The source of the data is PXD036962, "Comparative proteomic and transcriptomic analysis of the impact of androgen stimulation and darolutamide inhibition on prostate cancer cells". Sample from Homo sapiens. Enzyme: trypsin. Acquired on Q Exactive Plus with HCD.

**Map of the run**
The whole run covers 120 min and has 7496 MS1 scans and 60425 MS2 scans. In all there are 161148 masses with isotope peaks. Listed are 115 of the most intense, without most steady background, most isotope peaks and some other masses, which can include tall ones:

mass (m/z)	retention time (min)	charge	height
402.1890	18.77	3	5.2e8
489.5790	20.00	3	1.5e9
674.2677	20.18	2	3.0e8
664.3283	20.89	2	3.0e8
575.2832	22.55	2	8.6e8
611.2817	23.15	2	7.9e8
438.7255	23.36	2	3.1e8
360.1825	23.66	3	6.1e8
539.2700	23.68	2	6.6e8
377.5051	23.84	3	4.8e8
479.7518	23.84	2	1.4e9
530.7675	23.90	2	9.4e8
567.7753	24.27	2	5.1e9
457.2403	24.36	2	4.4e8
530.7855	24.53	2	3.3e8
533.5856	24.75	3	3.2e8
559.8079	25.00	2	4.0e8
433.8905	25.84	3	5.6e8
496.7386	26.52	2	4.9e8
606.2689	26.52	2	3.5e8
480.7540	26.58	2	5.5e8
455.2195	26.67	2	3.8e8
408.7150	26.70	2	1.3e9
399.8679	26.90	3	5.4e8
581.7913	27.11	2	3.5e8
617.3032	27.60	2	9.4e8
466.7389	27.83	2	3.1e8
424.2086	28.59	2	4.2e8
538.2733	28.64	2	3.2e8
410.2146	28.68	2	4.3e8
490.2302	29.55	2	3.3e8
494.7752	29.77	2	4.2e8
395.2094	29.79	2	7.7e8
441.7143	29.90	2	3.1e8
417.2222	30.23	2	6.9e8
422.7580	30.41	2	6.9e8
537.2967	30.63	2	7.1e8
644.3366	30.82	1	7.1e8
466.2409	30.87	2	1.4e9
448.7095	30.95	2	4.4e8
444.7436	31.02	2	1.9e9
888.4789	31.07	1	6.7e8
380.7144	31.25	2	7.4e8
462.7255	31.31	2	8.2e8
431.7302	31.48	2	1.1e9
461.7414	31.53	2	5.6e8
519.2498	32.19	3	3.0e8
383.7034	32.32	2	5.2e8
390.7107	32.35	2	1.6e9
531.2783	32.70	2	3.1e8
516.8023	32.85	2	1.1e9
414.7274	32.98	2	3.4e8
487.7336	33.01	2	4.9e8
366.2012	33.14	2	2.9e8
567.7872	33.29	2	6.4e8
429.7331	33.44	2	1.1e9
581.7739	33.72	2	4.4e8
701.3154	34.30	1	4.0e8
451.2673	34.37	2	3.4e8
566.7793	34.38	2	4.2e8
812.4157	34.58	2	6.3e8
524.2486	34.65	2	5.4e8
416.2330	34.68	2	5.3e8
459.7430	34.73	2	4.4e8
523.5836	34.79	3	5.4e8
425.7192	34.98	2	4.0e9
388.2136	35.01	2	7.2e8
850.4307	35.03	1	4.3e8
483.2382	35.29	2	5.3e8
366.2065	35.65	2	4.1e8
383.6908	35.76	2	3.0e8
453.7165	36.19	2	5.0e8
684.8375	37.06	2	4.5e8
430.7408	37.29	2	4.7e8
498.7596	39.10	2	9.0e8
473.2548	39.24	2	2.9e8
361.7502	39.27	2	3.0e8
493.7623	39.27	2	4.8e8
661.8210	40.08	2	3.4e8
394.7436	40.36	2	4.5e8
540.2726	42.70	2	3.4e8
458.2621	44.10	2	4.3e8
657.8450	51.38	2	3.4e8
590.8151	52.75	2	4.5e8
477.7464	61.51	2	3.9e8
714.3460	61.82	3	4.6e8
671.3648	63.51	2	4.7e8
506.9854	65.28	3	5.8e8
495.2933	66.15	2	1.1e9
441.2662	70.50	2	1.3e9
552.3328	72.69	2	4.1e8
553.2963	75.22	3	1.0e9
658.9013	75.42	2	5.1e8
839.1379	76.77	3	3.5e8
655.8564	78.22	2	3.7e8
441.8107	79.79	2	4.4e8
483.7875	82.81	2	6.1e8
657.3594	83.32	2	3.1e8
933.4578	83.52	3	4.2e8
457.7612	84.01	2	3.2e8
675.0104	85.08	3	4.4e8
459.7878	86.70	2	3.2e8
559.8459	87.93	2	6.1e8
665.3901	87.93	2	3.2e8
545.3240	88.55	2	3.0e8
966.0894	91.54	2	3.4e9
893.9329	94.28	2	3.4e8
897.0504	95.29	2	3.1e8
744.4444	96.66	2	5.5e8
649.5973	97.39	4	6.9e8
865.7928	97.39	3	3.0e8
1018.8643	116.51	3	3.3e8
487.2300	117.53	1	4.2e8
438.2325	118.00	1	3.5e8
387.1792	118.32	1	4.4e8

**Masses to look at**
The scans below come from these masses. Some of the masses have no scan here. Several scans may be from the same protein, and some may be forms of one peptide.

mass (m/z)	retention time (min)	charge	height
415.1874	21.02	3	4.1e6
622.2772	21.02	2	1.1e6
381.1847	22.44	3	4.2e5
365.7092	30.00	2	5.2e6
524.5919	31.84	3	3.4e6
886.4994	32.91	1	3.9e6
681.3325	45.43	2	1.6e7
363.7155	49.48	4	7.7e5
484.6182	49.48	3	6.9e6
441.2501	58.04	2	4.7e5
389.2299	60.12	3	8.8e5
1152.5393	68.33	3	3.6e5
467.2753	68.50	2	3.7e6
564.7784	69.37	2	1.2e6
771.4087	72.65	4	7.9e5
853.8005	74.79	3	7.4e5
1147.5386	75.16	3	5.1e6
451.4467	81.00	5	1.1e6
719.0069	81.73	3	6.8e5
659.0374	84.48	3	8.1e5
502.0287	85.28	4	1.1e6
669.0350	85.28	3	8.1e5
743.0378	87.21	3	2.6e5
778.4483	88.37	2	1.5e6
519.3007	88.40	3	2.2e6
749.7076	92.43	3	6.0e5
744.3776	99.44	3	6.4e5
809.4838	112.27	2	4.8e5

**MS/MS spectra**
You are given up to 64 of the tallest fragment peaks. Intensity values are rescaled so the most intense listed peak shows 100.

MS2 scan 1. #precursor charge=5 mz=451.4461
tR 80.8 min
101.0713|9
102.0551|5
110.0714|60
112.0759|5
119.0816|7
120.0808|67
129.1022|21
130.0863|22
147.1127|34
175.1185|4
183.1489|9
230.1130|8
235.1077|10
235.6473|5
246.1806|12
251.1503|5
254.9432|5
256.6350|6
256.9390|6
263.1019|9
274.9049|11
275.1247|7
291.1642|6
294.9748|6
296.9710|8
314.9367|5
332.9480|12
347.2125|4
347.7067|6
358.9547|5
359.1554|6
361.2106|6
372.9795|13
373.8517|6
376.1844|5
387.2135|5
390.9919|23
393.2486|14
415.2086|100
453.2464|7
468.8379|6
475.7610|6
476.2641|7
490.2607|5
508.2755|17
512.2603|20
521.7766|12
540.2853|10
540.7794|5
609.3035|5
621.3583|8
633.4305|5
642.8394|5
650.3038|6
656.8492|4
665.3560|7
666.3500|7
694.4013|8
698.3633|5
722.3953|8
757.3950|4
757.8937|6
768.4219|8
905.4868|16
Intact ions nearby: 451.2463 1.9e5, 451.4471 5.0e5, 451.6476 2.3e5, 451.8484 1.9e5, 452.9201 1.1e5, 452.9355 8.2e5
Fragment ions: {"147.1127": "y1 +K", "246.1806": "y2 +V", "393.2486": "y3 +F", "508.2755": "y4 +D", "621.3583": "y5 +L", "768.4219": "y6 +F", "905.4868": "y7 +H", "453.2464": "y7²⁺", "521.7766": "y8²⁺ +H", "642.8394": "y10²⁺ +EI", "757.3950": "y12²⁺ +TQ", "129.1022": "y1-H2O", "130.0863": "y1-NH3", "490.2607": "y4-H2O", "415.2086": "b3-NH3", "512.2603": "b4-NH3", "256.6350": "b4-NH3²⁺", "722.3953": "b6-NH3", "361.2106": "b6-H2O²⁺", "475.7610": "b8-H2O²⁺", "540.2853": "b9-H2O²⁺", "540.7794": "b9-NH3²⁺", "665.3560": "b11-H2O²⁺", "101.0713": "a1", "230.1130": "TQ internal", "235.1077": "DF-CO internal", "251.1503": "IH internal", "263.1019": "DF internal", "275.1247": "HH internal", "359.1554": "TQE internal", "376.1844": "FLD internal", "102.0551": "Imm-E", "110.0714": "Imm-H", "120.0808": "Imm-F", "476.2641": "b8-H2O²⁺ M+1", "757.8937": "y12²⁺ M+1"}
Best hit: QFRPPITQEIHHFLDFVK isolated at M+1 (0.95)
From: Transformation/transcription domain-associated protein (TRRAP, Q9Y4A5)

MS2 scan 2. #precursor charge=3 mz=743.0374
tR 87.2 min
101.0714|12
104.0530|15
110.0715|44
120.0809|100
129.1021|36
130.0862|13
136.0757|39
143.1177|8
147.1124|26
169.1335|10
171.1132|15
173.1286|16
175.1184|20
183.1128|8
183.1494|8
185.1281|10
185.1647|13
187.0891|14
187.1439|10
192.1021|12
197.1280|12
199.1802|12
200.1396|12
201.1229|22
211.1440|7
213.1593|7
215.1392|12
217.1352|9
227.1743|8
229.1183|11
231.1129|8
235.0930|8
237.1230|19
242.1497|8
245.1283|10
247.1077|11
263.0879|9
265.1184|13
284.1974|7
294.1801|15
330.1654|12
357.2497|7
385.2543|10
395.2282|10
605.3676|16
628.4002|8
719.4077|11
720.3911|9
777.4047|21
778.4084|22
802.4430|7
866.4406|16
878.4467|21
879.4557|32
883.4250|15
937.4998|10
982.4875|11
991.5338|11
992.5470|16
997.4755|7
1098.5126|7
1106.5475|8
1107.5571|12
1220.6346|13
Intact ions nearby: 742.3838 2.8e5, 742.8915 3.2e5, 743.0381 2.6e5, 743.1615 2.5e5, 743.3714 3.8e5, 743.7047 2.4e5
Fragment ions: {"147.1124": "y1 +K", "294.1801": "y2 +F", "395.2282": "y3 +T", "605.3676": "y5 +PL", "719.4077": "y6 +N", "866.4406": "y7 +M(ox)", "997.4755": "y8 +M", "1098.5126": "y9 +T", "229.1183": "b2 +EV", "883.4250": "b8", "982.4875": "b9 +V", "129.1021": "y1-H2O", "130.0862": "y1-NH3", "802.4430": "y7-CH4SO", "201.1229": "a2", "104.0530": "Imm-M", "110.0715": "Imm-H", "120.0809": "Imm-F"}
Best hit: EVLEHFAGVFTMM(ox)NPLTFK (0.95)
From: Transformation/transcription domain-associated protein (TRRAP, Q9Y4A5)
Probable co-eluting peptide: YTLDLTGGMFPLR (2+), giving y1 175.1184, b2 265.1184, y3 385.2543, y7 777.4047, y8 878.4467, y9 991.5338

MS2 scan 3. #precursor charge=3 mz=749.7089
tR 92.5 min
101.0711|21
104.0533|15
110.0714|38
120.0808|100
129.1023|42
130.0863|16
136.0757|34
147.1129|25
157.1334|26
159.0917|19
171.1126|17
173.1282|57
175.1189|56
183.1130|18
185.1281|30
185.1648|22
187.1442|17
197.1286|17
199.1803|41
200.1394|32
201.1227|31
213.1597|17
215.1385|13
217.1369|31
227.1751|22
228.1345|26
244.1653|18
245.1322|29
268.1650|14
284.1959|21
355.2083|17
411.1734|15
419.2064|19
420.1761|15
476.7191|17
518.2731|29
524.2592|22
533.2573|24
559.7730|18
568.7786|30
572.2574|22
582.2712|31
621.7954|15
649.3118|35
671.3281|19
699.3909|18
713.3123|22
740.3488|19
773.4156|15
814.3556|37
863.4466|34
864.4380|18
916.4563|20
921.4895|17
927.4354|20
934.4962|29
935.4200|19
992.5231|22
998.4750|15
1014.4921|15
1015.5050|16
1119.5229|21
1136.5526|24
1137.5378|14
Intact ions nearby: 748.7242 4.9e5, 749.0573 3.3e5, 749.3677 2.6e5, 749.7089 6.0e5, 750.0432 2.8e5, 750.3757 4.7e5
Fragment ions: {"175.1189": "y1 +R", "419.2064": "y3 +PM(ox)", "582.2712": "y4 +Y", "713.3123": "y5 +M", "814.3556": "y6 +T", "927.4354": "y7 +L", "998.4750": "y8 +A", "420.1761": "b7²⁺", "476.7191": "b8²⁺ +L", "533.2573": "b9²⁺ +L", "1136.5526": "b10 +A", "568.7786": "b10²⁺", "355.2083": "y3-CH4SO", "518.2731": "y4-CH4SO", "649.3118": "y5-CH4SO", "863.4466": "y7-CH4SO", "411.1734": "b7-H2O²⁺", "524.2592": "b9-H2O²⁺", "1119.5229": "b10-NH3", "559.7730": "b10-H2O²⁺", "101.0711": "a1", "104.0533": "Imm-M", "110.0714": "Imm-H", "136.0757": "Imm-Y"}
Best hit: QNEQMHALLAIALTMYPM(ox)R (0.99)
From: Eukaryotic translation initiation factor 3 subunit L (EIF3L, Q9Y262)

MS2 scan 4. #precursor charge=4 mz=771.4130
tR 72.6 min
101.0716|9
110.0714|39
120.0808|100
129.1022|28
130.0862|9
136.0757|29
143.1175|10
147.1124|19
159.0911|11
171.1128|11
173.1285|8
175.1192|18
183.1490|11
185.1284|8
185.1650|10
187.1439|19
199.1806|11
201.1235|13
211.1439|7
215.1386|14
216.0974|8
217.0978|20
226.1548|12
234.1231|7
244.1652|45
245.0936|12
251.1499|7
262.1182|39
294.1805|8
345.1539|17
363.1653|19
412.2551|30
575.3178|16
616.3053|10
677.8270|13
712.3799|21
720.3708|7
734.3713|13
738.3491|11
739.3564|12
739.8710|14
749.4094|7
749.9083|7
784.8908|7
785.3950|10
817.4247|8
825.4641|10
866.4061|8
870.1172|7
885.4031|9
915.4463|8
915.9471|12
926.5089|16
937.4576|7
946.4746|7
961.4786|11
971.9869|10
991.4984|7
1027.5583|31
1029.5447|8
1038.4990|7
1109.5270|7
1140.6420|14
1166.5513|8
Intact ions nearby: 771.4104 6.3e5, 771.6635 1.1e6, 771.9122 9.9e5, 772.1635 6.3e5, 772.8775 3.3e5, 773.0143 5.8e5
Fragment ions: {"147.1124": "y1 +K", "244.1652": "y2 +P", "412.2551": "y4 +PA", "575.3178": "y5 +Y", "712.3799": "y6 +H", "825.4641": "y7 +L", "926.5089": "y8 +T", "1027.5583": "y9 +T", "1140.6420": "y10 +I", "1029.5447": "y19²⁺", "262.1182": "b2 +FN", "363.1653": "b3 +T", "915.4463": "b17²⁺", "971.9869": "b18²⁺ +L", "129.1022": "y1-H2O", "130.0862": "y1-NH3", "226.1548": "y2-H2O", "245.0936": "b2-NH3", "345.1539": "b3-H2O", "785.3950": "b14-NH3²⁺", "234.1231": "a2", "143.1175": "VA-CO internal", "171.1128": "VA internal", "173.1285": "TV-CO internal", "185.1284": "LA internal", "187.1439": "TL-CO internal", "201.1235": "TV internal", "215.1386": "TL internal", "216.0974": "NT internal", "251.1499": "LH internal", "110.0714": "Imm-H", "120.0808": "Imm-F", "136.0757": "Imm-Y", "915.9471": "b17²⁺ M+1"}
Best hit: FNTLAELVHHHSTVADGLITTLHYPAPK (0.90)
From: Isoform IB of Tyrosine-protein kinase ABL1 (ABL1, P00519-2) (or a close relative)

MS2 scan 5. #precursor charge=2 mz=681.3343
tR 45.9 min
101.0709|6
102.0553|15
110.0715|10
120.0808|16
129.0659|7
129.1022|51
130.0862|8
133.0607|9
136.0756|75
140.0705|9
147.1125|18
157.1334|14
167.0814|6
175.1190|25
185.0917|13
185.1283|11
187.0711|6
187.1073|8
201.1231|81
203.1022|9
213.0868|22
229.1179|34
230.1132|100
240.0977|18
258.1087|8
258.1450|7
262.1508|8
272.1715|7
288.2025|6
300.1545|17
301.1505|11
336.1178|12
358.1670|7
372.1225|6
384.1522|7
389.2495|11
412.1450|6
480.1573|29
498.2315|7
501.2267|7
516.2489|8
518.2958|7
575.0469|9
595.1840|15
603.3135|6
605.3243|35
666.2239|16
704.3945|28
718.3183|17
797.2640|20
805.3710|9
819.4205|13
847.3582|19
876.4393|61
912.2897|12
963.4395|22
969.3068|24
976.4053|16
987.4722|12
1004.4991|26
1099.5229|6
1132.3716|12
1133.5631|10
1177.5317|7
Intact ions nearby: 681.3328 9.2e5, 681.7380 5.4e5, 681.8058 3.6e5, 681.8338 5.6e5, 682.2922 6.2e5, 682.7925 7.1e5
Fragment ions: {"175.1190": "y1 +R", "288.2025": "y2 +I", "389.2495": "y3 +T", "518.2958": "y4 +E", "605.3243": "y5 +S", "704.3945": "y6 +V", "819.4205": "y7 +D", "876.4393": "y8 +G", "1004.4991": "y9 +Q", "229.1179": "b2 +DL", "987.4722": "y9-NH3", "201.1231": "a2", "101.0709": "Imm-Q", "102.0553": "Imm-E"}
Best hit: DLEQGDVSETIR (0.99)
From: DNA ligase 3 (LIG3, P49916)
Probable co-eluting peptide: ALDVSASDDEIAR (2+), giving b2 185.1283, b3 300.1545, y5 603.3135, y7 805.3710, y9 963.4395, y11 1177.5317

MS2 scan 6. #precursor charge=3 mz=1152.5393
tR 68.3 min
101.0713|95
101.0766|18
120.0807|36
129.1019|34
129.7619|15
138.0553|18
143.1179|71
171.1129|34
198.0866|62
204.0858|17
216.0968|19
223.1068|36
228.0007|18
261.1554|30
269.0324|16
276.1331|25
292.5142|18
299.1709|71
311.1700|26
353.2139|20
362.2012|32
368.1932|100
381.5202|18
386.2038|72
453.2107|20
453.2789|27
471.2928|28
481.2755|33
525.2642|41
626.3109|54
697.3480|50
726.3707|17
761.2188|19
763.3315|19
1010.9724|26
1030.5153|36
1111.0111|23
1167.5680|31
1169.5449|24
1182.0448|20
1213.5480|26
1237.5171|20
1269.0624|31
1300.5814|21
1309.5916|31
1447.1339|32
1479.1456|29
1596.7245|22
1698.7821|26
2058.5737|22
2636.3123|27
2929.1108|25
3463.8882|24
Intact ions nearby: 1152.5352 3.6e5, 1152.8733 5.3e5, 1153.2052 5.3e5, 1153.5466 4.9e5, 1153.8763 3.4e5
Fragment ions: {"261.1554": "y2 +NK", "362.2012": "y3 +T", "525.2642": "y4 +Y", "626.3109": "y5 +T", "697.3480": "y6 +A", "1030.5153": "y9 +GYL", "1167.5680": "y10 +H", "1596.7245": "y13 +WQD", "1010.9724": "y17²⁺", "1111.0111": "y19²⁺ +AE", "1479.1456": "y25²⁺", "171.1129": "b2 +GL", "299.1709": "b3 +Q", "386.2038": "b4 +S", "1213.5480": "b21²⁺", "129.1019": "y1-H2O", "368.1932": "b4-H2O", "481.2755": "b5-H2O", "143.1179": "a2", "198.0866": "QS-H2O internal", "216.0968": "QS internal", "276.1331": "FQ internal", "101.0713": "Imm-Q", "120.0807": "Imm-F"}
Best hit: GLQSIFQEQGM(ox)AESVHTWQDHGYLATYTNK (0.90)
From: Spermine synthase (SMS, P52788)

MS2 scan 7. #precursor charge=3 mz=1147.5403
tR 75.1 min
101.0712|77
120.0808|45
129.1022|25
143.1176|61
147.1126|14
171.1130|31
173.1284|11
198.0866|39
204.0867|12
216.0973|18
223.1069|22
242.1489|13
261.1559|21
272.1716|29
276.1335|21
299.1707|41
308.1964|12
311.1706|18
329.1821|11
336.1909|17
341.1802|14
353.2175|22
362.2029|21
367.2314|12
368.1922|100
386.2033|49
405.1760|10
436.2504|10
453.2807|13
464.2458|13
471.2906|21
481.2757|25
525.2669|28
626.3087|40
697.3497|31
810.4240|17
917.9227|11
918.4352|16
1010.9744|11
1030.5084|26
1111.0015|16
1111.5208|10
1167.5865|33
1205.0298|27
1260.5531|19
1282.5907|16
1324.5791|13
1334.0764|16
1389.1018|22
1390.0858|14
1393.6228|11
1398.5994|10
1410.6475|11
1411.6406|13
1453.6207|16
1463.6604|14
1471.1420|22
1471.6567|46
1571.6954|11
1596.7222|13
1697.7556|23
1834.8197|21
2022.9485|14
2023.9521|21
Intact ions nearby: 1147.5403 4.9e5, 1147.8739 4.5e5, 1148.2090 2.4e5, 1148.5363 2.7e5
Compared with scan 6, this peptide measures about 15.00 Da lighter. The peaks in common include that scan's y4, y5, y6, y9, y10, y13, y17²⁺ and y19²⁺. Shifted by that mass, divided by the ion's charge: that scan's y25²⁺ to 1471.6567.
Fragment ions: {"147.1126": "y1 +K", "261.1559": "y2 +N", "362.2029": "y3 +T", "525.2669": "y4 +Y", "626.3087": "y5 +T", "697.3497": "y6 +A", "810.4240": "y7 +L", "1030.5084": "y9 +GY", "1167.5865": "y10 +H", "1282.5907": "y11 +D", "1410.6475": "y12 +Q", "1596.7222": "y13 +W", "1697.7556": "y14 +T", "1834.8197": "y15 +H", "917.9227": "y15²⁺", "1010.9744": "y17²⁺ +SV", "1111.0015": "y19²⁺ +AE", "1205.0298": "y21²⁺ +GM", "1334.0764": "y23²⁺ +EQ(deam)", "1471.6567": "y25²⁺ +FQ", "1571.6954": "y27²⁺ +SI", "171.1130": "b2 +GL", "299.1707": "b3 +Q", "386.2033": "b4 +S", "129.1022": "y1-H2O", "1393.6228": "y12-NH3", "1260.5531": "y22-H2O²⁺", "1389.1018": "y24-H2O²⁺", "368.1922": "b4-H2O", "481.2757": "b5-H2O", "143.1176": "a2", "198.0866": "QS-H2O internal", "216.0973": "QS internal", "242.1489": "LQ internal", "276.1335": "FQ internal", "311.1706": "LQS-H2O internal", "329.1821": "LQS internal", "405.1760": "FQE internal", "101.0712": "Imm-Q", "120.0808": "Imm-F", "1411.6406": "y12 M+1"}
Best hit: GLQSIFQEQ(deam)GMAESVHTWQDHGYLATYTNK (0.65) / GLQSIFQEQGMAESVHTWQDHGYLATYTNK isolated at M+1 (0.20) / GLQSIFQ(deam)EQGMAESVHTWQDHGYLATYTNK (0.10)
From: Spermine synthase (SMS, P52788)

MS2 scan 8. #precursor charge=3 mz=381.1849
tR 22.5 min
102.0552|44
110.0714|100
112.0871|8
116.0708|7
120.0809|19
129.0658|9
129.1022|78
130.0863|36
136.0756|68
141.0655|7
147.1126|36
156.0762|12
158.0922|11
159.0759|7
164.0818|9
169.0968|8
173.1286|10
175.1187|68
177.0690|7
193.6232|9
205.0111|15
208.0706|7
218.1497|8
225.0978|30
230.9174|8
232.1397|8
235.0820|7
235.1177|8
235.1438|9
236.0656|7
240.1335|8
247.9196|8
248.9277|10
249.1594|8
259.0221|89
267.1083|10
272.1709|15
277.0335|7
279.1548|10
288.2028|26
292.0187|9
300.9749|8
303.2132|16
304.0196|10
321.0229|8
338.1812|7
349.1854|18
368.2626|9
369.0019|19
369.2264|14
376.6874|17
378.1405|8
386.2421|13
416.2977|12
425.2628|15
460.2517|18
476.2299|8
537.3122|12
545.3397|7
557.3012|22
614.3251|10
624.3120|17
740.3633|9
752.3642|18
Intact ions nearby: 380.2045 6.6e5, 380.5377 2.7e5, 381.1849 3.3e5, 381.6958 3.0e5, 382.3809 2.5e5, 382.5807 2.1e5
Fragment ions: {"175.1187": "y1 +R", "288.2028": "y2 +L", "425.2628": "y3 +H", "338.1812": "y5²⁺ +SY", "158.0922": "y1-NH3", "378.1405": "b3-H2O", "102.0552": "a1", "110.0714": "Imm-H", "112.0871": "Imm-R-NH3", "136.0756": "Imm-Y"}
Best hit: EEHASYHLR (0.98)
From: Cadherin-4 (CDH4, P55283)

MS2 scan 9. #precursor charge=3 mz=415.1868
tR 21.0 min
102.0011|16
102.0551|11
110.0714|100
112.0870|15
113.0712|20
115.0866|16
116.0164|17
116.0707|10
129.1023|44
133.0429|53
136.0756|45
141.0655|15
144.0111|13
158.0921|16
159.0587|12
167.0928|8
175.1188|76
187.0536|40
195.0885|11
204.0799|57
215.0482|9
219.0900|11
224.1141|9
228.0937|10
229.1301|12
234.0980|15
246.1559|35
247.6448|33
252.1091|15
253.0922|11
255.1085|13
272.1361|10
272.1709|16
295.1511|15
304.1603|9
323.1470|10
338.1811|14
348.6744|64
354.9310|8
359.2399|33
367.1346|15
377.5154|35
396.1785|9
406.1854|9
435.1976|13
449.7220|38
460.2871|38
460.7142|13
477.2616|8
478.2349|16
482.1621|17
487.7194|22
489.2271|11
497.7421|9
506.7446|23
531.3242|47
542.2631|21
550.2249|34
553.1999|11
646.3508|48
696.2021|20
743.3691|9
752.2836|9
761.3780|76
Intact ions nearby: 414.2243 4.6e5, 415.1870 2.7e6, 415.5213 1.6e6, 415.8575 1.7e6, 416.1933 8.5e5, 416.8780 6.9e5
Fragment ions: {"175.1188": "y1 +R", "246.1559": "y2 +A", "359.2399": "y3 +L", "460.2871": "y4 +T", "531.3242": "y5 +A", "646.3508": "y6 +D", "761.3780": "y7 +D", "449.7220": "y8²⁺ +H", "478.2349": "y9²⁺ +G", "506.7446": "y10²⁺ +G", "542.2631": "y11²⁺ +A", "158.0921": "y1-NH3", "229.1301": "y2-NH3", "743.3691": "y7-H2O", "497.7421": "y10-H2O²⁺", "133.0429": "a1", "204.0799": "a2", "167.0928": "GH-CO internal", "195.0885": "GH internal", "252.1091": "GGH internal", "253.0922": "HD internal", "323.1470": "AGGH internal", "367.1346": "GGHD internal", "110.0714": "Imm-H", "112.0870": "Imm-R-NH3"}
Best hit: C(cam)AGGHDDATLAR (0.99)
From: DNA ligase 3 (LIG3, P49916)

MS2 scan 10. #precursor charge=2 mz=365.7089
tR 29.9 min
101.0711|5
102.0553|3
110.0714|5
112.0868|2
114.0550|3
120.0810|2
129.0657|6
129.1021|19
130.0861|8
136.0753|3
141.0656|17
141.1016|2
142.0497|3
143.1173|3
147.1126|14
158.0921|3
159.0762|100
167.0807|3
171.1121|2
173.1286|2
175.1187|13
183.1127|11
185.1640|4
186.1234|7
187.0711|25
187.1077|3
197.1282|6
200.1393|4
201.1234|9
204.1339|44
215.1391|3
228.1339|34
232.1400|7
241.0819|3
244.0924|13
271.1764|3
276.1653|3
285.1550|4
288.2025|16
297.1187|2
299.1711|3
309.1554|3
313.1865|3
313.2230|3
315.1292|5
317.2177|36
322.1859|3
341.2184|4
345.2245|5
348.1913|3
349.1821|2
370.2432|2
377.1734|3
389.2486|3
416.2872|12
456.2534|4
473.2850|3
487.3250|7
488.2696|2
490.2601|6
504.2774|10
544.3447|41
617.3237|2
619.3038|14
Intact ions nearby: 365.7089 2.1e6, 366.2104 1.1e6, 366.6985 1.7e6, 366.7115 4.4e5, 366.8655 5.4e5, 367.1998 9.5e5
Fragment ions: {"147.1126": "y1 +K", "317.2177": "y3 +VA", "617.3237": "y6 +NGE", "228.1339": "b2 +LN", "285.1550": "b3 +G", "129.1021": "y1-H2O", "130.0861": "y1-NH3", "201.1234": "y2-NH3", "200.1393": "a2", "102.0553": "Imm-E"}
Best hit: LNGEVAK (0.60)
From: Isoform 2 of Voltage-gated potassium channel KCNC1 (KCNC1, P48547-2), if the peptide is right

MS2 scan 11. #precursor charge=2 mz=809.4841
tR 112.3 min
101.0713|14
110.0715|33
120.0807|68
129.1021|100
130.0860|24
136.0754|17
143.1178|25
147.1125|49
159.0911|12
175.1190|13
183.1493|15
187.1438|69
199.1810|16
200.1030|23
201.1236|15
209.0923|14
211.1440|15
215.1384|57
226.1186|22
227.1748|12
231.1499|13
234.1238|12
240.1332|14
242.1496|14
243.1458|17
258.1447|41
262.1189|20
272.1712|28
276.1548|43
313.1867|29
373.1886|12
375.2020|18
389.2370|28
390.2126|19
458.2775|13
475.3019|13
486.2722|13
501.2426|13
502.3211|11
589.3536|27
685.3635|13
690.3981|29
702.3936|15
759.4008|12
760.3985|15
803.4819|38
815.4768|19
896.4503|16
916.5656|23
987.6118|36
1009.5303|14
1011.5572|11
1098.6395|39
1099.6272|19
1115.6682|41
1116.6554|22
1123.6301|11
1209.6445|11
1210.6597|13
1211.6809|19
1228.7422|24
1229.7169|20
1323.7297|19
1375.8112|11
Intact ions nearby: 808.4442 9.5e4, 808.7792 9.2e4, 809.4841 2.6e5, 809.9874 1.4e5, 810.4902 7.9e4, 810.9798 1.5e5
Fragment ions: {"147.1125": "y1 +K", "276.1548": "y2 +E", "389.2370": "y3 +I", "502.3211": "y4 +L", "589.3536": "y5 +S", "690.3981": "y6 +T", "803.4819": "y7 +L", "916.5656": "y8 +I", "987.6118": "y9 +A", "1115.6682": "y10 +Q", "1228.7422": "y11 +I", "1375.8112": "y12 +F", "243.1458": "b2 +KN", "390.2126": "b3 +F", "702.3936": "b6 +IQA", "815.4768": "b7 +I", "1116.6554": "b10 +LTS", "1229.7169": "b11 +L", "129.1021": "y1-H2O", "130.0860": "y1-NH3", "258.1447": "y2-H2O", "226.1186": "b2-NH3", "373.1886": "b3-NH3", "486.2722": "b4-NH3", "685.3635": "b6-NH3", "1098.6395": "b10-H2O", "1099.6272": "b10-NH3", "187.1438": "LT-CO internal", "199.1810": "IL-CO internal", "200.1030": "QA internal", "201.1236": "SL internal", "215.1384": "LT internal", "227.1748": "IL internal", "234.1238": "NF-CO internal", "242.1496": "IQ internal", "262.1189": "NF internal", "313.1867": "IQA internal", "375.2020": "NFI internal", "101.0713": "Imm-Q", "120.0807": "Imm-F"}
Best hit: KNFIQAILTSLIEK (0.99)
From: Transformation/transcription domain-associated protein (TRRAP, Q9Y4A5)

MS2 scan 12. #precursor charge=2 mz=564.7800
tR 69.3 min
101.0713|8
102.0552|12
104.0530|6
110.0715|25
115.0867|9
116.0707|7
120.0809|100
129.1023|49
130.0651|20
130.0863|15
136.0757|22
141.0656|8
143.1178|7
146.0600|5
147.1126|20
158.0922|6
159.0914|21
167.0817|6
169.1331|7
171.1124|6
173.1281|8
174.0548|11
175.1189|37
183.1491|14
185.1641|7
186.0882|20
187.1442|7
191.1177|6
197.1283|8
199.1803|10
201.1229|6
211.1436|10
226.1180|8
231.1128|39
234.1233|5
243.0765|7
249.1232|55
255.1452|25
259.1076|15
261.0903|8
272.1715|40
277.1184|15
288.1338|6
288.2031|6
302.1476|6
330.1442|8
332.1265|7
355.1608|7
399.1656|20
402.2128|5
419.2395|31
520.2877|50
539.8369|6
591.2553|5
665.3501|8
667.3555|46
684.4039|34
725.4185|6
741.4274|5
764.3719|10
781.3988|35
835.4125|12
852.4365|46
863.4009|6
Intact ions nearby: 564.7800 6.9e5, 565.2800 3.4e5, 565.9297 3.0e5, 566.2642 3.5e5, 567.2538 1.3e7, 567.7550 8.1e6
Fragment ions: {"175.1189": "y1 +R", "272.1715": "y2 +P", "419.2395": "y3 +F", "520.2877": "y4 +T", "667.3555": "y5 +F", "781.3988": "y6 +N", "852.4365": "y7 +A", "277.1184": "b2 +EF", "158.0922": "y1-NH3", "255.1452": "y2-NH3", "402.2128": "y3-NH3", "764.3719": "y6-NH3", "835.4125": "y7-NH3", "259.1076": "b2-H2O", "330.1442": "b3-H2O", "591.2553": "b5-H2O", "102.0552": "a1", "249.1232": "a2", "186.0882": "AN internal", "120.0809": "Imm-F"}
Best hit: EFANFTFPR (0.99)
From: Sorting nexin-27 (SNX27, Q96L92)

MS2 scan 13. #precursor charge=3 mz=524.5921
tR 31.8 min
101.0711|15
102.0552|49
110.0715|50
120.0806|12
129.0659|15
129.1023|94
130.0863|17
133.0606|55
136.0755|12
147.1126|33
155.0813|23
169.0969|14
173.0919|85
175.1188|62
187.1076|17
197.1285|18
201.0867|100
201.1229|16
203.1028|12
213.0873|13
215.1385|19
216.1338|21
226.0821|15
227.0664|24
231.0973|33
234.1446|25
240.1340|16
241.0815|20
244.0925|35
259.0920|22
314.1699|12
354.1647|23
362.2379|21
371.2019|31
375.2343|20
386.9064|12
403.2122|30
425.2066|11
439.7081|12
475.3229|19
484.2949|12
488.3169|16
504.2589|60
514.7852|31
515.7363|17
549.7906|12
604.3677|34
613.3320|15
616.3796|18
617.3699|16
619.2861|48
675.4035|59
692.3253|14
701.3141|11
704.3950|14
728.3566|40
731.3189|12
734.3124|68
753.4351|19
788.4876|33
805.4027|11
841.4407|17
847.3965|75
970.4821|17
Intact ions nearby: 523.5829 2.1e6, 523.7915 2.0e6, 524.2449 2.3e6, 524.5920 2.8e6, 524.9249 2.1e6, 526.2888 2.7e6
Fragment ions: {"147.1126": "y1 +K", "234.1446": "y2 +S", "371.2019": "y3 +H", "613.3320": "y5 +EI", "728.3566": "y6 +D", "841.4407": "y7 +I", "970.4821": "y8 +E", "549.7906": "y9²⁺ +K", "244.0925": "b2 +DQ", "731.3189": "b6", "129.1023": "y1-H2O", "130.0863": "y1-NH3", "216.1338": "y2-H2O", "226.0821": "b2-H2O", "227.0664": "b2-NH3", "101.0711": "Imm-Q", "102.0552": "Imm-E", "110.0715": "Imm-H"}
Best hit: DQTEKEIDEIHSK (0.99)
From: E3 ubiquitin-protein ligase RAD18 (RAD18, Q9NS91)
Probable co-eluting peptide: VDNDENEHQLSLR (3+), giving y1 175.1188, y3 375.2343, y4 488.3169, y5 616.3796, y6 753.4351

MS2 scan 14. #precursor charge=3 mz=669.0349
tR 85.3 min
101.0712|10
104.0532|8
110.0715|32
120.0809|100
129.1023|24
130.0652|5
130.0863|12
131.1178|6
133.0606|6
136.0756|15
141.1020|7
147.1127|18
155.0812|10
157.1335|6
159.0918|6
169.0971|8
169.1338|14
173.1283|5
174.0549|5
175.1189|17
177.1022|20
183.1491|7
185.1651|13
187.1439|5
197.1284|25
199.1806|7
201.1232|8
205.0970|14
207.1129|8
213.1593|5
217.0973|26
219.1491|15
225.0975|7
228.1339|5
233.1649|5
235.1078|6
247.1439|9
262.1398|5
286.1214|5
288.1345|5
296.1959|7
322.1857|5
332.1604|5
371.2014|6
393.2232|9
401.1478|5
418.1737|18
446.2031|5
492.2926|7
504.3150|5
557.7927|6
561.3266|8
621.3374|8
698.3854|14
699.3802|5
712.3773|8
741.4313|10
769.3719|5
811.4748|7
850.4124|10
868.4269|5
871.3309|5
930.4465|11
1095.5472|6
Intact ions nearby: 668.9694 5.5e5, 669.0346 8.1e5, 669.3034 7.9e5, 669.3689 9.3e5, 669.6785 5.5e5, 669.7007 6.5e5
Fragment ions: {"147.1127": "y1 +K", "262.1398": "y2 +D", "561.3266": "y5 +SLV", "698.3854": "y6 +H", "811.4748": "y7 +L", "332.1604": "b2 +IW(diox)", "446.2031": "b3 +N", "769.3719": "b6 +VHS", "868.4269": "b7 +V", "1095.5472": "b9 +LN", "129.1023": "y1-H2O", "130.0863": "y1-NH3", "850.4124": "b7-H2O", "110.0715": "Imm-H", "159.0918": "Imm-W"}
Best hit: IW(diox)NVHSVLNVLHSLVDK (0.90)
From: Eukaryotic translation initiation factor 3 subunit L (EIF3L, Q9Y262)

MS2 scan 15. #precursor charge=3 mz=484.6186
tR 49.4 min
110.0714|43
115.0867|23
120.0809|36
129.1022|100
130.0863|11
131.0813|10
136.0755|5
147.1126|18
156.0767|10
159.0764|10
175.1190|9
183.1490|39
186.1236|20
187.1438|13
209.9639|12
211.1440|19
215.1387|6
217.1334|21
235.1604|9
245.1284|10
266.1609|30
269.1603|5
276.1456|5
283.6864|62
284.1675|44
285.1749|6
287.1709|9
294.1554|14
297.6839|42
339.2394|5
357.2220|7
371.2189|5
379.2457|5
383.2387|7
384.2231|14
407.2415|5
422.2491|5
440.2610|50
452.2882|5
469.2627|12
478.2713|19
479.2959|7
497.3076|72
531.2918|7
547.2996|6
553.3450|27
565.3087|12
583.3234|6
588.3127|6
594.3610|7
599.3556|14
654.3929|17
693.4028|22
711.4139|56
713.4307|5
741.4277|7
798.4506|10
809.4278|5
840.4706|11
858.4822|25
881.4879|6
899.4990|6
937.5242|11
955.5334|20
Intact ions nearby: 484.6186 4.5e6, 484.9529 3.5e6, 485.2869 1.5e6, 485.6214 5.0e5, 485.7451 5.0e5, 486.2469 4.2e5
Fragment ions: {"147.1126": "y1 +K", "383.2387": "y3 +VH", "440.2610": "y4 +G", "553.3450": "y5 +L", "654.3929": "y6 +T", "711.4139": "y7 +G", "858.4822": "y8 +F", "955.5334": "y9 +P", "478.2713": "y9²⁺", "159.0764": "b2 +TG", "287.1709": "b3 +K", "384.2231": "b4 +P", "497.3076": "b5 +L", "594.3610": "b6 +P", "297.6839": "b6²⁺", "741.4277": "b7 +F", "371.2189": "b7²⁺", "798.4506": "b8 +G", "899.4990": "b9 +T", "129.1022": "y1-H2O", "130.0863": "y1-NH3", "266.1609": "y2-H2O", "422.2491": "y4-H2O", "693.4028": "y7-H2O", "840.4706": "y8-H2O", "937.5242": "y9-H2O", "469.2627": "y9-H2O²⁺", "269.1603": "b3-H2O", "479.2959": "b5-H2O", "881.4879": "b9-H2O", "131.0813": "a2", "713.4307": "a7", "183.1490": "PL-CO internal", "186.1236": "GK internal", "187.1438": "TL-CO internal", "211.1440": "PL internal", "215.1387": "TL internal", "217.1334": "PF-CO internal", "245.1284": "PF internal", "294.1554": "GVH internal", "339.2394": "KPL internal", "407.2415": "LGVH internal", "110.0714": "Imm-H", "120.0809": "Imm-F"}
Best hit: TGKPLPFGTLGVHK (0.99)
From: DNA ligase 3 (LIG3, P49916)

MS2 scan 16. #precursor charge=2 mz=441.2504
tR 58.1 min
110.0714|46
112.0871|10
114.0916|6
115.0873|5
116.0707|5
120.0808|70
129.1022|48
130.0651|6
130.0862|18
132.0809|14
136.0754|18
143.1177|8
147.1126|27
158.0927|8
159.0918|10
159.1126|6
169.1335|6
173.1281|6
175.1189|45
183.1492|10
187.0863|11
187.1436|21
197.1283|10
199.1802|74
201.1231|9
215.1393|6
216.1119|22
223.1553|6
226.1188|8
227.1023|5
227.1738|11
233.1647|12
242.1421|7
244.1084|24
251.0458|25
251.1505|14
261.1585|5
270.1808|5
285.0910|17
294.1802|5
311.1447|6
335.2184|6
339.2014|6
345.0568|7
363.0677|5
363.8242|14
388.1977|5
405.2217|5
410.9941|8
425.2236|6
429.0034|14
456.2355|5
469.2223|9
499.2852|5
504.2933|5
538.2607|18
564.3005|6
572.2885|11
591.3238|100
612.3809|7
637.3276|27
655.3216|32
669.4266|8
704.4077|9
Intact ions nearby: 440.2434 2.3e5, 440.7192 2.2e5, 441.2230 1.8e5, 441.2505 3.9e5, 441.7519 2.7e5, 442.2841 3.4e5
Fragment ions: {"175.1189": "y1 +R", "469.2223": "y3 +FM(ox)", "655.3216": "y5 +SV", "227.1738": "b2 +LI", "158.0927": "y1-NH3", "405.2217": "y3-CH4SO", "504.2933": "y4-CH4SO", "591.3238": "y5-CH4SO", "704.4077": "y6-CH4SO", "199.1802": "a2", "112.0871": "Imm-R-NH3", "120.0808": "Imm-F"}
Best hit: LISVFM(ox)R (0.85)
From: Transformation/transcription domain-associated protein (TRRAP, Q9Y4A5)

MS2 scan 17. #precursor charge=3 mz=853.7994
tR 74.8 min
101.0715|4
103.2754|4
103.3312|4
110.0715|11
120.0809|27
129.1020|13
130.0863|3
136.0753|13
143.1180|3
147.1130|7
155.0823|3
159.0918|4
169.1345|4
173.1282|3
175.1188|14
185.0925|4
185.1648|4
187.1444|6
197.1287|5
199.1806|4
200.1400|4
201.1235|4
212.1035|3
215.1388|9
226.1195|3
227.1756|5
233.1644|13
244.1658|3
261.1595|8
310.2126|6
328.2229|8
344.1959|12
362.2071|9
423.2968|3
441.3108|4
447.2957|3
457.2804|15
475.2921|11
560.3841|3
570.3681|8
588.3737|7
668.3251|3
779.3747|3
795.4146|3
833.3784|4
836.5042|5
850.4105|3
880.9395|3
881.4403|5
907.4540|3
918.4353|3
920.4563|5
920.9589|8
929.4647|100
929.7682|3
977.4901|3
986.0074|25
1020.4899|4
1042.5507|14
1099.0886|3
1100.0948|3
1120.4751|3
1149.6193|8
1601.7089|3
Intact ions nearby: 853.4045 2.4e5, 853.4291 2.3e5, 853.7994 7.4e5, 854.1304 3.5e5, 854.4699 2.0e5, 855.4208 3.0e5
Fragment ions: {"175.1188": "y1 +R", "779.3747": "y7", "880.9395": "y18²⁺", "929.4647": "y19²⁺ +P", "986.0074": "y20²⁺ +L", "1042.5507": "y21²⁺ +L", "1099.0886": "y22²⁺ +L", "1149.6193": "y23²⁺ +T", "261.1595": "b2 +FI", "362.2071": "b3 +T", "475.2921": "b4 +L", "588.3737": "b5 +L", "920.4563": "y19-H2O²⁺", "920.9589": "y19-NH3²⁺", "977.4901": "y20-NH3²⁺", "344.1959": "b3-H2O", "457.2804": "b4-H2O", "570.3681": "b5-H2O", "233.1644": "a2", "447.2957": "a4", "560.3841": "a5", "155.0823": "PG internal", "185.0925": "SP internal", "187.1444": "IT-CO internal", "197.1287": "IT-H2O internal", "199.1806": "LL-CO internal", "212.1035": "PGG internal", "215.1388": "IT internal", "227.1756": "LL internal", "310.2126": "ITL-H2O internal", "328.2229": "ITL internal", "441.3108": "ITLL internal", "101.0715": "Imm-Q", "120.0809": "Imm-F", "881.4403": "y18²⁺ M+1"}
Best hit: FITLLLPGGAQTAVRPGSPSTSTMR isolated at M+1 (0.90)
From: Transformation/transcription domain-associated protein (TRRAP, Q9Y4A5)

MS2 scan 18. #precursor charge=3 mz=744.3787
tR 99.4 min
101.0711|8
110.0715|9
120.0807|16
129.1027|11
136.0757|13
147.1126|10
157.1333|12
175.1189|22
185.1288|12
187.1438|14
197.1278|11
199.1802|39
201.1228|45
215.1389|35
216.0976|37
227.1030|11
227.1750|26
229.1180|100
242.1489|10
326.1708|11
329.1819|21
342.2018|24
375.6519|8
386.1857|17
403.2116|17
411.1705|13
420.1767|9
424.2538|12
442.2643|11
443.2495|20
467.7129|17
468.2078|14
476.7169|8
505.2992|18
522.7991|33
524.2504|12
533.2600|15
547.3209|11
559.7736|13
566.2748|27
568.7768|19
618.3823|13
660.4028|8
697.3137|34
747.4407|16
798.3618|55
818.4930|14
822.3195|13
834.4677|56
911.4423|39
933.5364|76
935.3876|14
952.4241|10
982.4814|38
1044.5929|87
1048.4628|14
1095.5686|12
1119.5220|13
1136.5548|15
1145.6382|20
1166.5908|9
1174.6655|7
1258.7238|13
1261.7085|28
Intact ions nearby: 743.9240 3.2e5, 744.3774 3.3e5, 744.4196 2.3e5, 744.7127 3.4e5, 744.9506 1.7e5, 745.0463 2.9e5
Relative to scan 3, the neutral mass is about 15.99 Da lighter. The peaks in common include that scan's b7²⁺, b8²⁺, b9²⁺, b10, b10²⁺ and y1. Shifted by that mass: that scan's y3 to 403.2116, y4 to 566.2748, y5 to 697.3137, y6 to 798.3618, y7 to 911.4423.
Fragment ions: {"175.1189": "y1 +R", "403.2116": "y3 +PM", "566.2748": "y4 +Y", "697.3137": "y5 +M", "798.3618": "y6 +T", "911.4423": "y7 +L", "982.4814": "y8 +A", "1095.5686": "y9 +I", "1166.5908": "y10 +A", "420.1767": "b7²⁺", "952.4241": "b8 +L", "476.7169": "b8²⁺", "533.2600": "b9²⁺ +L", "1136.5548": "b10 +A", "568.7768": "b10²⁺", "386.1857": "y3-NH3", "375.6519": "b6-H2O²⁺", "822.3195": "b7-NH3", "411.1705": "b7-H2O²⁺", "467.7129": "b8-H2O²⁺", "468.2078": "b8-NH3²⁺", "524.2504": "b9-H2O²⁺", "1119.5220": "b10-NH3", "559.7736": "b10-H2O²⁺", "101.0711": "a1", "110.0715": "Imm-H", "136.0757": "Imm-Y"}
Best hit: QNEQMHALLAIALTMYPMR (0.99)
From: Eukaryotic translation initiation factor 3 subunit L (EIF3L, Q9Y262)
Probable co-eluting peptide: LISQIVSSITASLR (2+), giving b2 227.1750, b4 442.2643, y5 547.3209, y6 660.4028, y8 834.4677, y9 933.5364, y12 1261.7085

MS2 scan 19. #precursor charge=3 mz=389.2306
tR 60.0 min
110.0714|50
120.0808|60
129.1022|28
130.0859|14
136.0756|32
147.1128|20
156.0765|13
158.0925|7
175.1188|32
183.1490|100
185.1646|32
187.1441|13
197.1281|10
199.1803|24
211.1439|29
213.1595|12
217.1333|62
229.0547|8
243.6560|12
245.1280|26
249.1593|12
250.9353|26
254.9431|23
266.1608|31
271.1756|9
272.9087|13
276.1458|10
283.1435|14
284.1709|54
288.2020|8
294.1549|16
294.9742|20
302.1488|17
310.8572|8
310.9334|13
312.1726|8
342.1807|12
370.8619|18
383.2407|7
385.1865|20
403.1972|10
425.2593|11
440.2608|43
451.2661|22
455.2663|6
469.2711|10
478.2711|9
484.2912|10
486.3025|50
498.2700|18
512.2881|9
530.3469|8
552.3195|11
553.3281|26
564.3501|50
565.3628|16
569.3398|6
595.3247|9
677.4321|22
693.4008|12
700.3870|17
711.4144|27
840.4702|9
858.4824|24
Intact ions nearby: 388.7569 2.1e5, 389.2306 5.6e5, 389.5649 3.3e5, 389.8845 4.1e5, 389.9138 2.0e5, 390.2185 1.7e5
Relative to scan 15, this peptide measures about 286.16 Da lighter. Shared peaks include that scan's y1, y3, y4, y7, y8 and y9²⁺. Shifted by that mass: that scan's b5 to 211.1439 (b2 here), b7 to 455.2663 (b4 here), b8 to 512.2881 (b5 here).
Fragment ions: {"147.1128": "y1 +K", "284.1709": "y2 +H", "383.2407": "y3 +V", "440.2608": "y4 +G", "711.4144": "y7 +GTL", "858.4824": "y8 +F", "478.2711": "y9²⁺ +P", "211.1439": "b2 +PL", "455.2663": "b4 +PF", "512.2881": "b5 +G", "129.1022": "y1-H2O", "130.0859": "y1-NH3", "266.1608": "y2-H2O", "693.4008": "y7-H2O", "840.4702": "y8-H2O", "469.2711": "y9-H2O²⁺", "595.3247": "b6-H2O", "183.1490": "a2", "484.2912": "a5", "294.1549": "GVH internal", "302.1488": "PFG internal", "403.1972": "PFGT internal", "110.0714": "Imm-H", "120.0808": "Imm-F"}
Best hit: PLPFGTLGVHK (0.99)
From: DNA ligase 3 (LIG3, P49916)

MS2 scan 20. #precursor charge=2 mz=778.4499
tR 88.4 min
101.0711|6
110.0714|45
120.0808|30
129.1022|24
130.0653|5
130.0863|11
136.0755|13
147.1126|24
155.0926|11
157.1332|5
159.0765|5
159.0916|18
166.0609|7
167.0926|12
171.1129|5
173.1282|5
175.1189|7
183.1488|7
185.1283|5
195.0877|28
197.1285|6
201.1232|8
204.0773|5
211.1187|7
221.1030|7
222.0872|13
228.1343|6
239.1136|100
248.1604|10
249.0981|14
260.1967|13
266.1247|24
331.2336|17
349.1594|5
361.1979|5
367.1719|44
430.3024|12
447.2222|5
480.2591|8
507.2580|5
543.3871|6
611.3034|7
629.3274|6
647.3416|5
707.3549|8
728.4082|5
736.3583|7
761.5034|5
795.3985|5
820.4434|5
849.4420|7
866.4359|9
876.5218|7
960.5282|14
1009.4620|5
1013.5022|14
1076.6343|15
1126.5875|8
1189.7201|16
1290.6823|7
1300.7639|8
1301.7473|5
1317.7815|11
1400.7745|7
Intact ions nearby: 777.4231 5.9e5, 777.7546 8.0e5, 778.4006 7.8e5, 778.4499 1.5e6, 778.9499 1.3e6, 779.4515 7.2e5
Fragment ions: {"147.1126": "y1 +K", "260.1967": "y2 +L", "331.2336": "y3 +A", "430.3024": "y4 +V", "543.3871": "y5 +L", "876.5218": "y8 +DAF", "1076.6343": "y10 +SL", "1189.7201": "y11 +L", "1317.7815": "y12 +Q", "239.1136": "b2 +TH", "367.1719": "b3 +Q", "480.2591": "b4 +L", "795.3985": "b7 +SLD", "866.4359": "b8 +A", "1013.5022": "b9 +F", "507.2580": "b9²⁺", "1126.5875": "b10 +L", "129.1022": "y1-H2O", "130.0863": "y1-NH3", "221.1030": "b2-H2O", "349.1594": "b3-H2O", "211.1187": "a2", "157.1332": "AL-CO internal", "171.1129": "VA internal", "173.1282": "LS-CO internal", "185.1283": "AL internal", "201.1232": "LS internal", "266.1247": "HQ internal", "447.2222": "LDAF internal", "101.0711": "Imm-Q", "110.0714": "Imm-H", "120.0808": "Imm-F"}
Best hit: THQLSLDAFLVALK (0.99)
From: PCI domain-containing protein 2 (PCID2, Q5JVF3)

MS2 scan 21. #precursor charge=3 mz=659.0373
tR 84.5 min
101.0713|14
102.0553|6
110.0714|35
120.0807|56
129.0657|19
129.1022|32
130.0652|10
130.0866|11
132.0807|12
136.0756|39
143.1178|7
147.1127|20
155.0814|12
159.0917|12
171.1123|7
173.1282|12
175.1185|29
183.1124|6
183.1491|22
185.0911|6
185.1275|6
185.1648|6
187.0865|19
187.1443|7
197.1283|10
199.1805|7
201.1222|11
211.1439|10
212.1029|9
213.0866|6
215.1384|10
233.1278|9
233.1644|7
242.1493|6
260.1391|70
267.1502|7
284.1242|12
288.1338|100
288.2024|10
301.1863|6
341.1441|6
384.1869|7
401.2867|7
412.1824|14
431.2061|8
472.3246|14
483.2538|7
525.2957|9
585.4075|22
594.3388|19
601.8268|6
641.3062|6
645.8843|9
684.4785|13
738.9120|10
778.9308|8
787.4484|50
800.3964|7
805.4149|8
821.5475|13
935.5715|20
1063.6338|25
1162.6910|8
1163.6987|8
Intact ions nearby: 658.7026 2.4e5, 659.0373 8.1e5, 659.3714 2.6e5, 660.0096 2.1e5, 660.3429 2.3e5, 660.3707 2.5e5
Fragment ions: -
Best hit: no confident match

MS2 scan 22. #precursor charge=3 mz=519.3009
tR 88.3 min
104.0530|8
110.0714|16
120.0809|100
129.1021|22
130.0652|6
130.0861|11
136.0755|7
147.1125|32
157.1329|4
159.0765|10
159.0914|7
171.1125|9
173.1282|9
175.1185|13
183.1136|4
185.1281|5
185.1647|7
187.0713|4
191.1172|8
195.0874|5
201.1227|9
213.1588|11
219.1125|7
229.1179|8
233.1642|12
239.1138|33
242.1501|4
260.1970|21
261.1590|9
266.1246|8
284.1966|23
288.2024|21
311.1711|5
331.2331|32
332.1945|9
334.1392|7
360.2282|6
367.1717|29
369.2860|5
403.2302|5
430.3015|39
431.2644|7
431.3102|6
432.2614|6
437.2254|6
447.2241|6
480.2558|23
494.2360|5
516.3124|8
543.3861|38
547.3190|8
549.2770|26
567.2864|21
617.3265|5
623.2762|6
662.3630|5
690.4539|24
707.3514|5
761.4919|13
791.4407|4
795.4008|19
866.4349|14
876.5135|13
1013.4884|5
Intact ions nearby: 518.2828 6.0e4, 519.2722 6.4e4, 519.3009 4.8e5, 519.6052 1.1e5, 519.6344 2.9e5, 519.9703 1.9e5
Same neutral mass as scan 20, in a different charge state and at about the same time. Recurring here: scan 20's b7, b8, y1, y2, y3, y4, y5 and y8.
Fragment ions: {"147.1125": "y1 +K", "260.1970": "y2 +L", "331.2331": "y3 +A", "430.3015": "y4 +V", "543.3861": "y5 +L", "690.4539": "y6 +F", "761.4919": "y7 +A", "876.5135": "y8 +D", "239.1138": "b2 +TH", "367.1717": "b3 +Q", "480.2558": "b4 +L", "567.2864": "b5 +S", "795.4008": "b7 +LD", "866.4349": "b8 +A", "129.1021": "y1-H2O", "130.0861": "y1-NH3", "549.2770": "b5-H2O", "662.3630": "b6-H2O", "157.1329": "AL-CO internal", "159.0765": "DA-CO internal", "171.1125": "VA internal", "173.1282": "LS-CO internal", "183.1136": "LS-H2O internal", "185.1281": "AL internal", "185.1647": "LV-CO internal", "187.0713": "DA internal", "191.1172": "AF-CO internal", "201.1227": "LS internal", "213.1588": "LV internal", "219.1125": "AF internal", "229.1179": "LD internal", "233.1642": "FL-CO internal", "242.1501": "QL internal", "261.1590": "FL internal", "266.1246": "HQ internal", "284.1966": "LVA internal", "332.1945": "AFL internal", "334.1392": "DAF internal", "360.2282": "FLV internal", "431.2644": "AFLV internal", "447.2241": "LDAF internal", "110.0714": "Imm-H", "120.0809": "Imm-F"}
Best hit: THQLSLDAFLVALK (0.99)
From: PCI domain-containing protein 2 (PCID2, Q5JVF3)

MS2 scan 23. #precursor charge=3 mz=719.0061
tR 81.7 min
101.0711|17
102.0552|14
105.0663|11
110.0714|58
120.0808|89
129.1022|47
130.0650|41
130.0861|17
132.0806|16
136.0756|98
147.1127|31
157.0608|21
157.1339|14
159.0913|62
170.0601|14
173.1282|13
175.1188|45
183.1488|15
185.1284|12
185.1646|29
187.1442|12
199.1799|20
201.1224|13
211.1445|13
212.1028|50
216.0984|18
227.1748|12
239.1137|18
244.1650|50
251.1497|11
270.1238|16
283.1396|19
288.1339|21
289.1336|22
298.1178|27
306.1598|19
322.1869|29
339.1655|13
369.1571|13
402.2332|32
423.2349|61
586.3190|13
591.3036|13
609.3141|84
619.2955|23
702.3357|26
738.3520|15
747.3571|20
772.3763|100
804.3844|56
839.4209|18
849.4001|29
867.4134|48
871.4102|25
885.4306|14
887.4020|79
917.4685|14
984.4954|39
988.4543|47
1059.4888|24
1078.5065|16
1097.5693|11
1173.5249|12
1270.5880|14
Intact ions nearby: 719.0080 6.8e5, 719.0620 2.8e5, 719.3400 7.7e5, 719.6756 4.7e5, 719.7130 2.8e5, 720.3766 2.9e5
Fragment ions: {"175.1188": "y1 +R", "322.1869": "y2 +F", "423.2349": "y3 +T", "609.3141": "y4 +W", "772.3763": "y5 +Y", "887.4020": "y6 +D", "988.4543": "y7 +T", "1059.4888": "y8 +A", "1173.5249": "y9 +N", "1270.5880": "y10 +P", "738.3520": "b6", "885.4306": "b7 +F", "591.3036": "y4-H2O", "298.1178": "b2-H2O", "369.1571": "b3-H2O", "619.2955": "b5-H2O", "867.4134": "b7-H2O", "1078.5065": "b9-H2O", "102.0552": "a1", "288.1339": "a2", "157.1339": "AL-CO internal", "185.1284": "AL internal", "212.1028": "PN internal", "239.1137": "HT internal", "251.1497": "LH internal", "283.1396": "PNA internal", "110.0714": "Imm-H", "120.0808": "Imm-F", "136.0756": "Imm-Y", "159.0913": "Imm-W"}
Best hit: EWALHTFPNATDYWTFR (0.99)
From: Transformation/transcription domain-associated protein (TRRAP, Q9Y4A5)
Probable co-eluting peptide: MRYVASYLLAALGGNSSPSAK (3+), giving y1 147.1127, y4 402.2332, y9 804.3844, b7 871.4102, y10 917.4685, b8 984.4954

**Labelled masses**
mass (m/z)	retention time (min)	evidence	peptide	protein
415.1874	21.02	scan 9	C(cam)AGGHDDATLAR	LIG3
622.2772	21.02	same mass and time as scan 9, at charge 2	C(cam)AGGHDDATLAR	LIG3
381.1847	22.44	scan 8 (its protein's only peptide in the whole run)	EEHASYHLR	CDH4 (rests on one peptide)
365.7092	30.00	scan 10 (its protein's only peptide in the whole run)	LNGEVAK (uncertain)	KCNC1, if the peptide is right (rests on one peptide)
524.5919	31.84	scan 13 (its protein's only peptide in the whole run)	DQTEKEIDEIHSK	RAD18 (rests on one peptide)
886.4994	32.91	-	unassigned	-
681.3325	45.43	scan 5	DLEQGDVSETIR	LIG3
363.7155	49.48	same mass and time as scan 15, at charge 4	TGKPLPFGTLGVHK	LIG3
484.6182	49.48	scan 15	TGKPLPFGTLGVHK	LIG3
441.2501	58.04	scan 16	LISVFM(ox)R	TRRAP
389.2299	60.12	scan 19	PLPFGTLGVHK	LIG3
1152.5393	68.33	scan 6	GLQSIFQEQGM(ox)AESVHTWQDHGYLATYTNK	SMS
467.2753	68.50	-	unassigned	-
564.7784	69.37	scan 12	EFANFTFPR	SNX27
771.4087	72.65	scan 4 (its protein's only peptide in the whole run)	FNTLAELVHHHSTVADGLITTLHYPAPK	ABL1 (or a close relative) (rests on one peptide)
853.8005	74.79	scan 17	FITLLLPGGAQTAVRPGSPSTSTMR isolated at M+1	TRRAP
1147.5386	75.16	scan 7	GLQSIFQEQ(deam)GMAESVHTWQDHGYLATYTNK (modification uncertain)	SMS
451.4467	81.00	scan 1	QFRPPITQEIHHFLDFVK isolated at M+1	TRRAP
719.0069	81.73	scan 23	EWALHTFPNATDYWTFR	TRRAP
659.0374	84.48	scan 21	unassigned	-
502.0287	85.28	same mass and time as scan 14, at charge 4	IW(diox)NVHSVLNVLHSLVDK	EIF3L
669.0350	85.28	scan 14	IW(diox)NVHSVLNVLHSLVDK	EIF3L
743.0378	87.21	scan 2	EVLEHFAGVFTMM(ox)NPLTFK	TRRAP
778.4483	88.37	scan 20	THQLSLDAFLVALK	PCID2
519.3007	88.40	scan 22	THQLSLDAFLVALK	PCID2
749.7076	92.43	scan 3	QNEQMHALLAIALTMYPM(ox)R	EIF3L
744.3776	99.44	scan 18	QNEQMHALLAIALTMYPMR	EIF3L
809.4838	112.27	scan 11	KNFIQAILTSLIEK	TRRAP

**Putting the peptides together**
- Scans 1, 2, 11, 16, 17 and 23: 6 peptides of Transformation/transcription domain-associated protein (TRRAP, Q9Y4A5). These scans cover residues 142-159, 630-648, 1611-1635, 2289-2295, 2344-2357 and 3653-3669 of its 3859 residues.
- Scans 3, 14 and 18: 2 peptides of Eukaryotic translation initiation factor 3 subunit L (EIF3L, Q9Y262). These scans cover residues 221-237 and 363-381 of its 564 residues.
- Scans 5, 9, 15 and 19: 4 peptides of DNA ligase 3 (LIG3, P49916). These scans cover residues 344-355, 568-581 and 729-740 of its 1009 residues.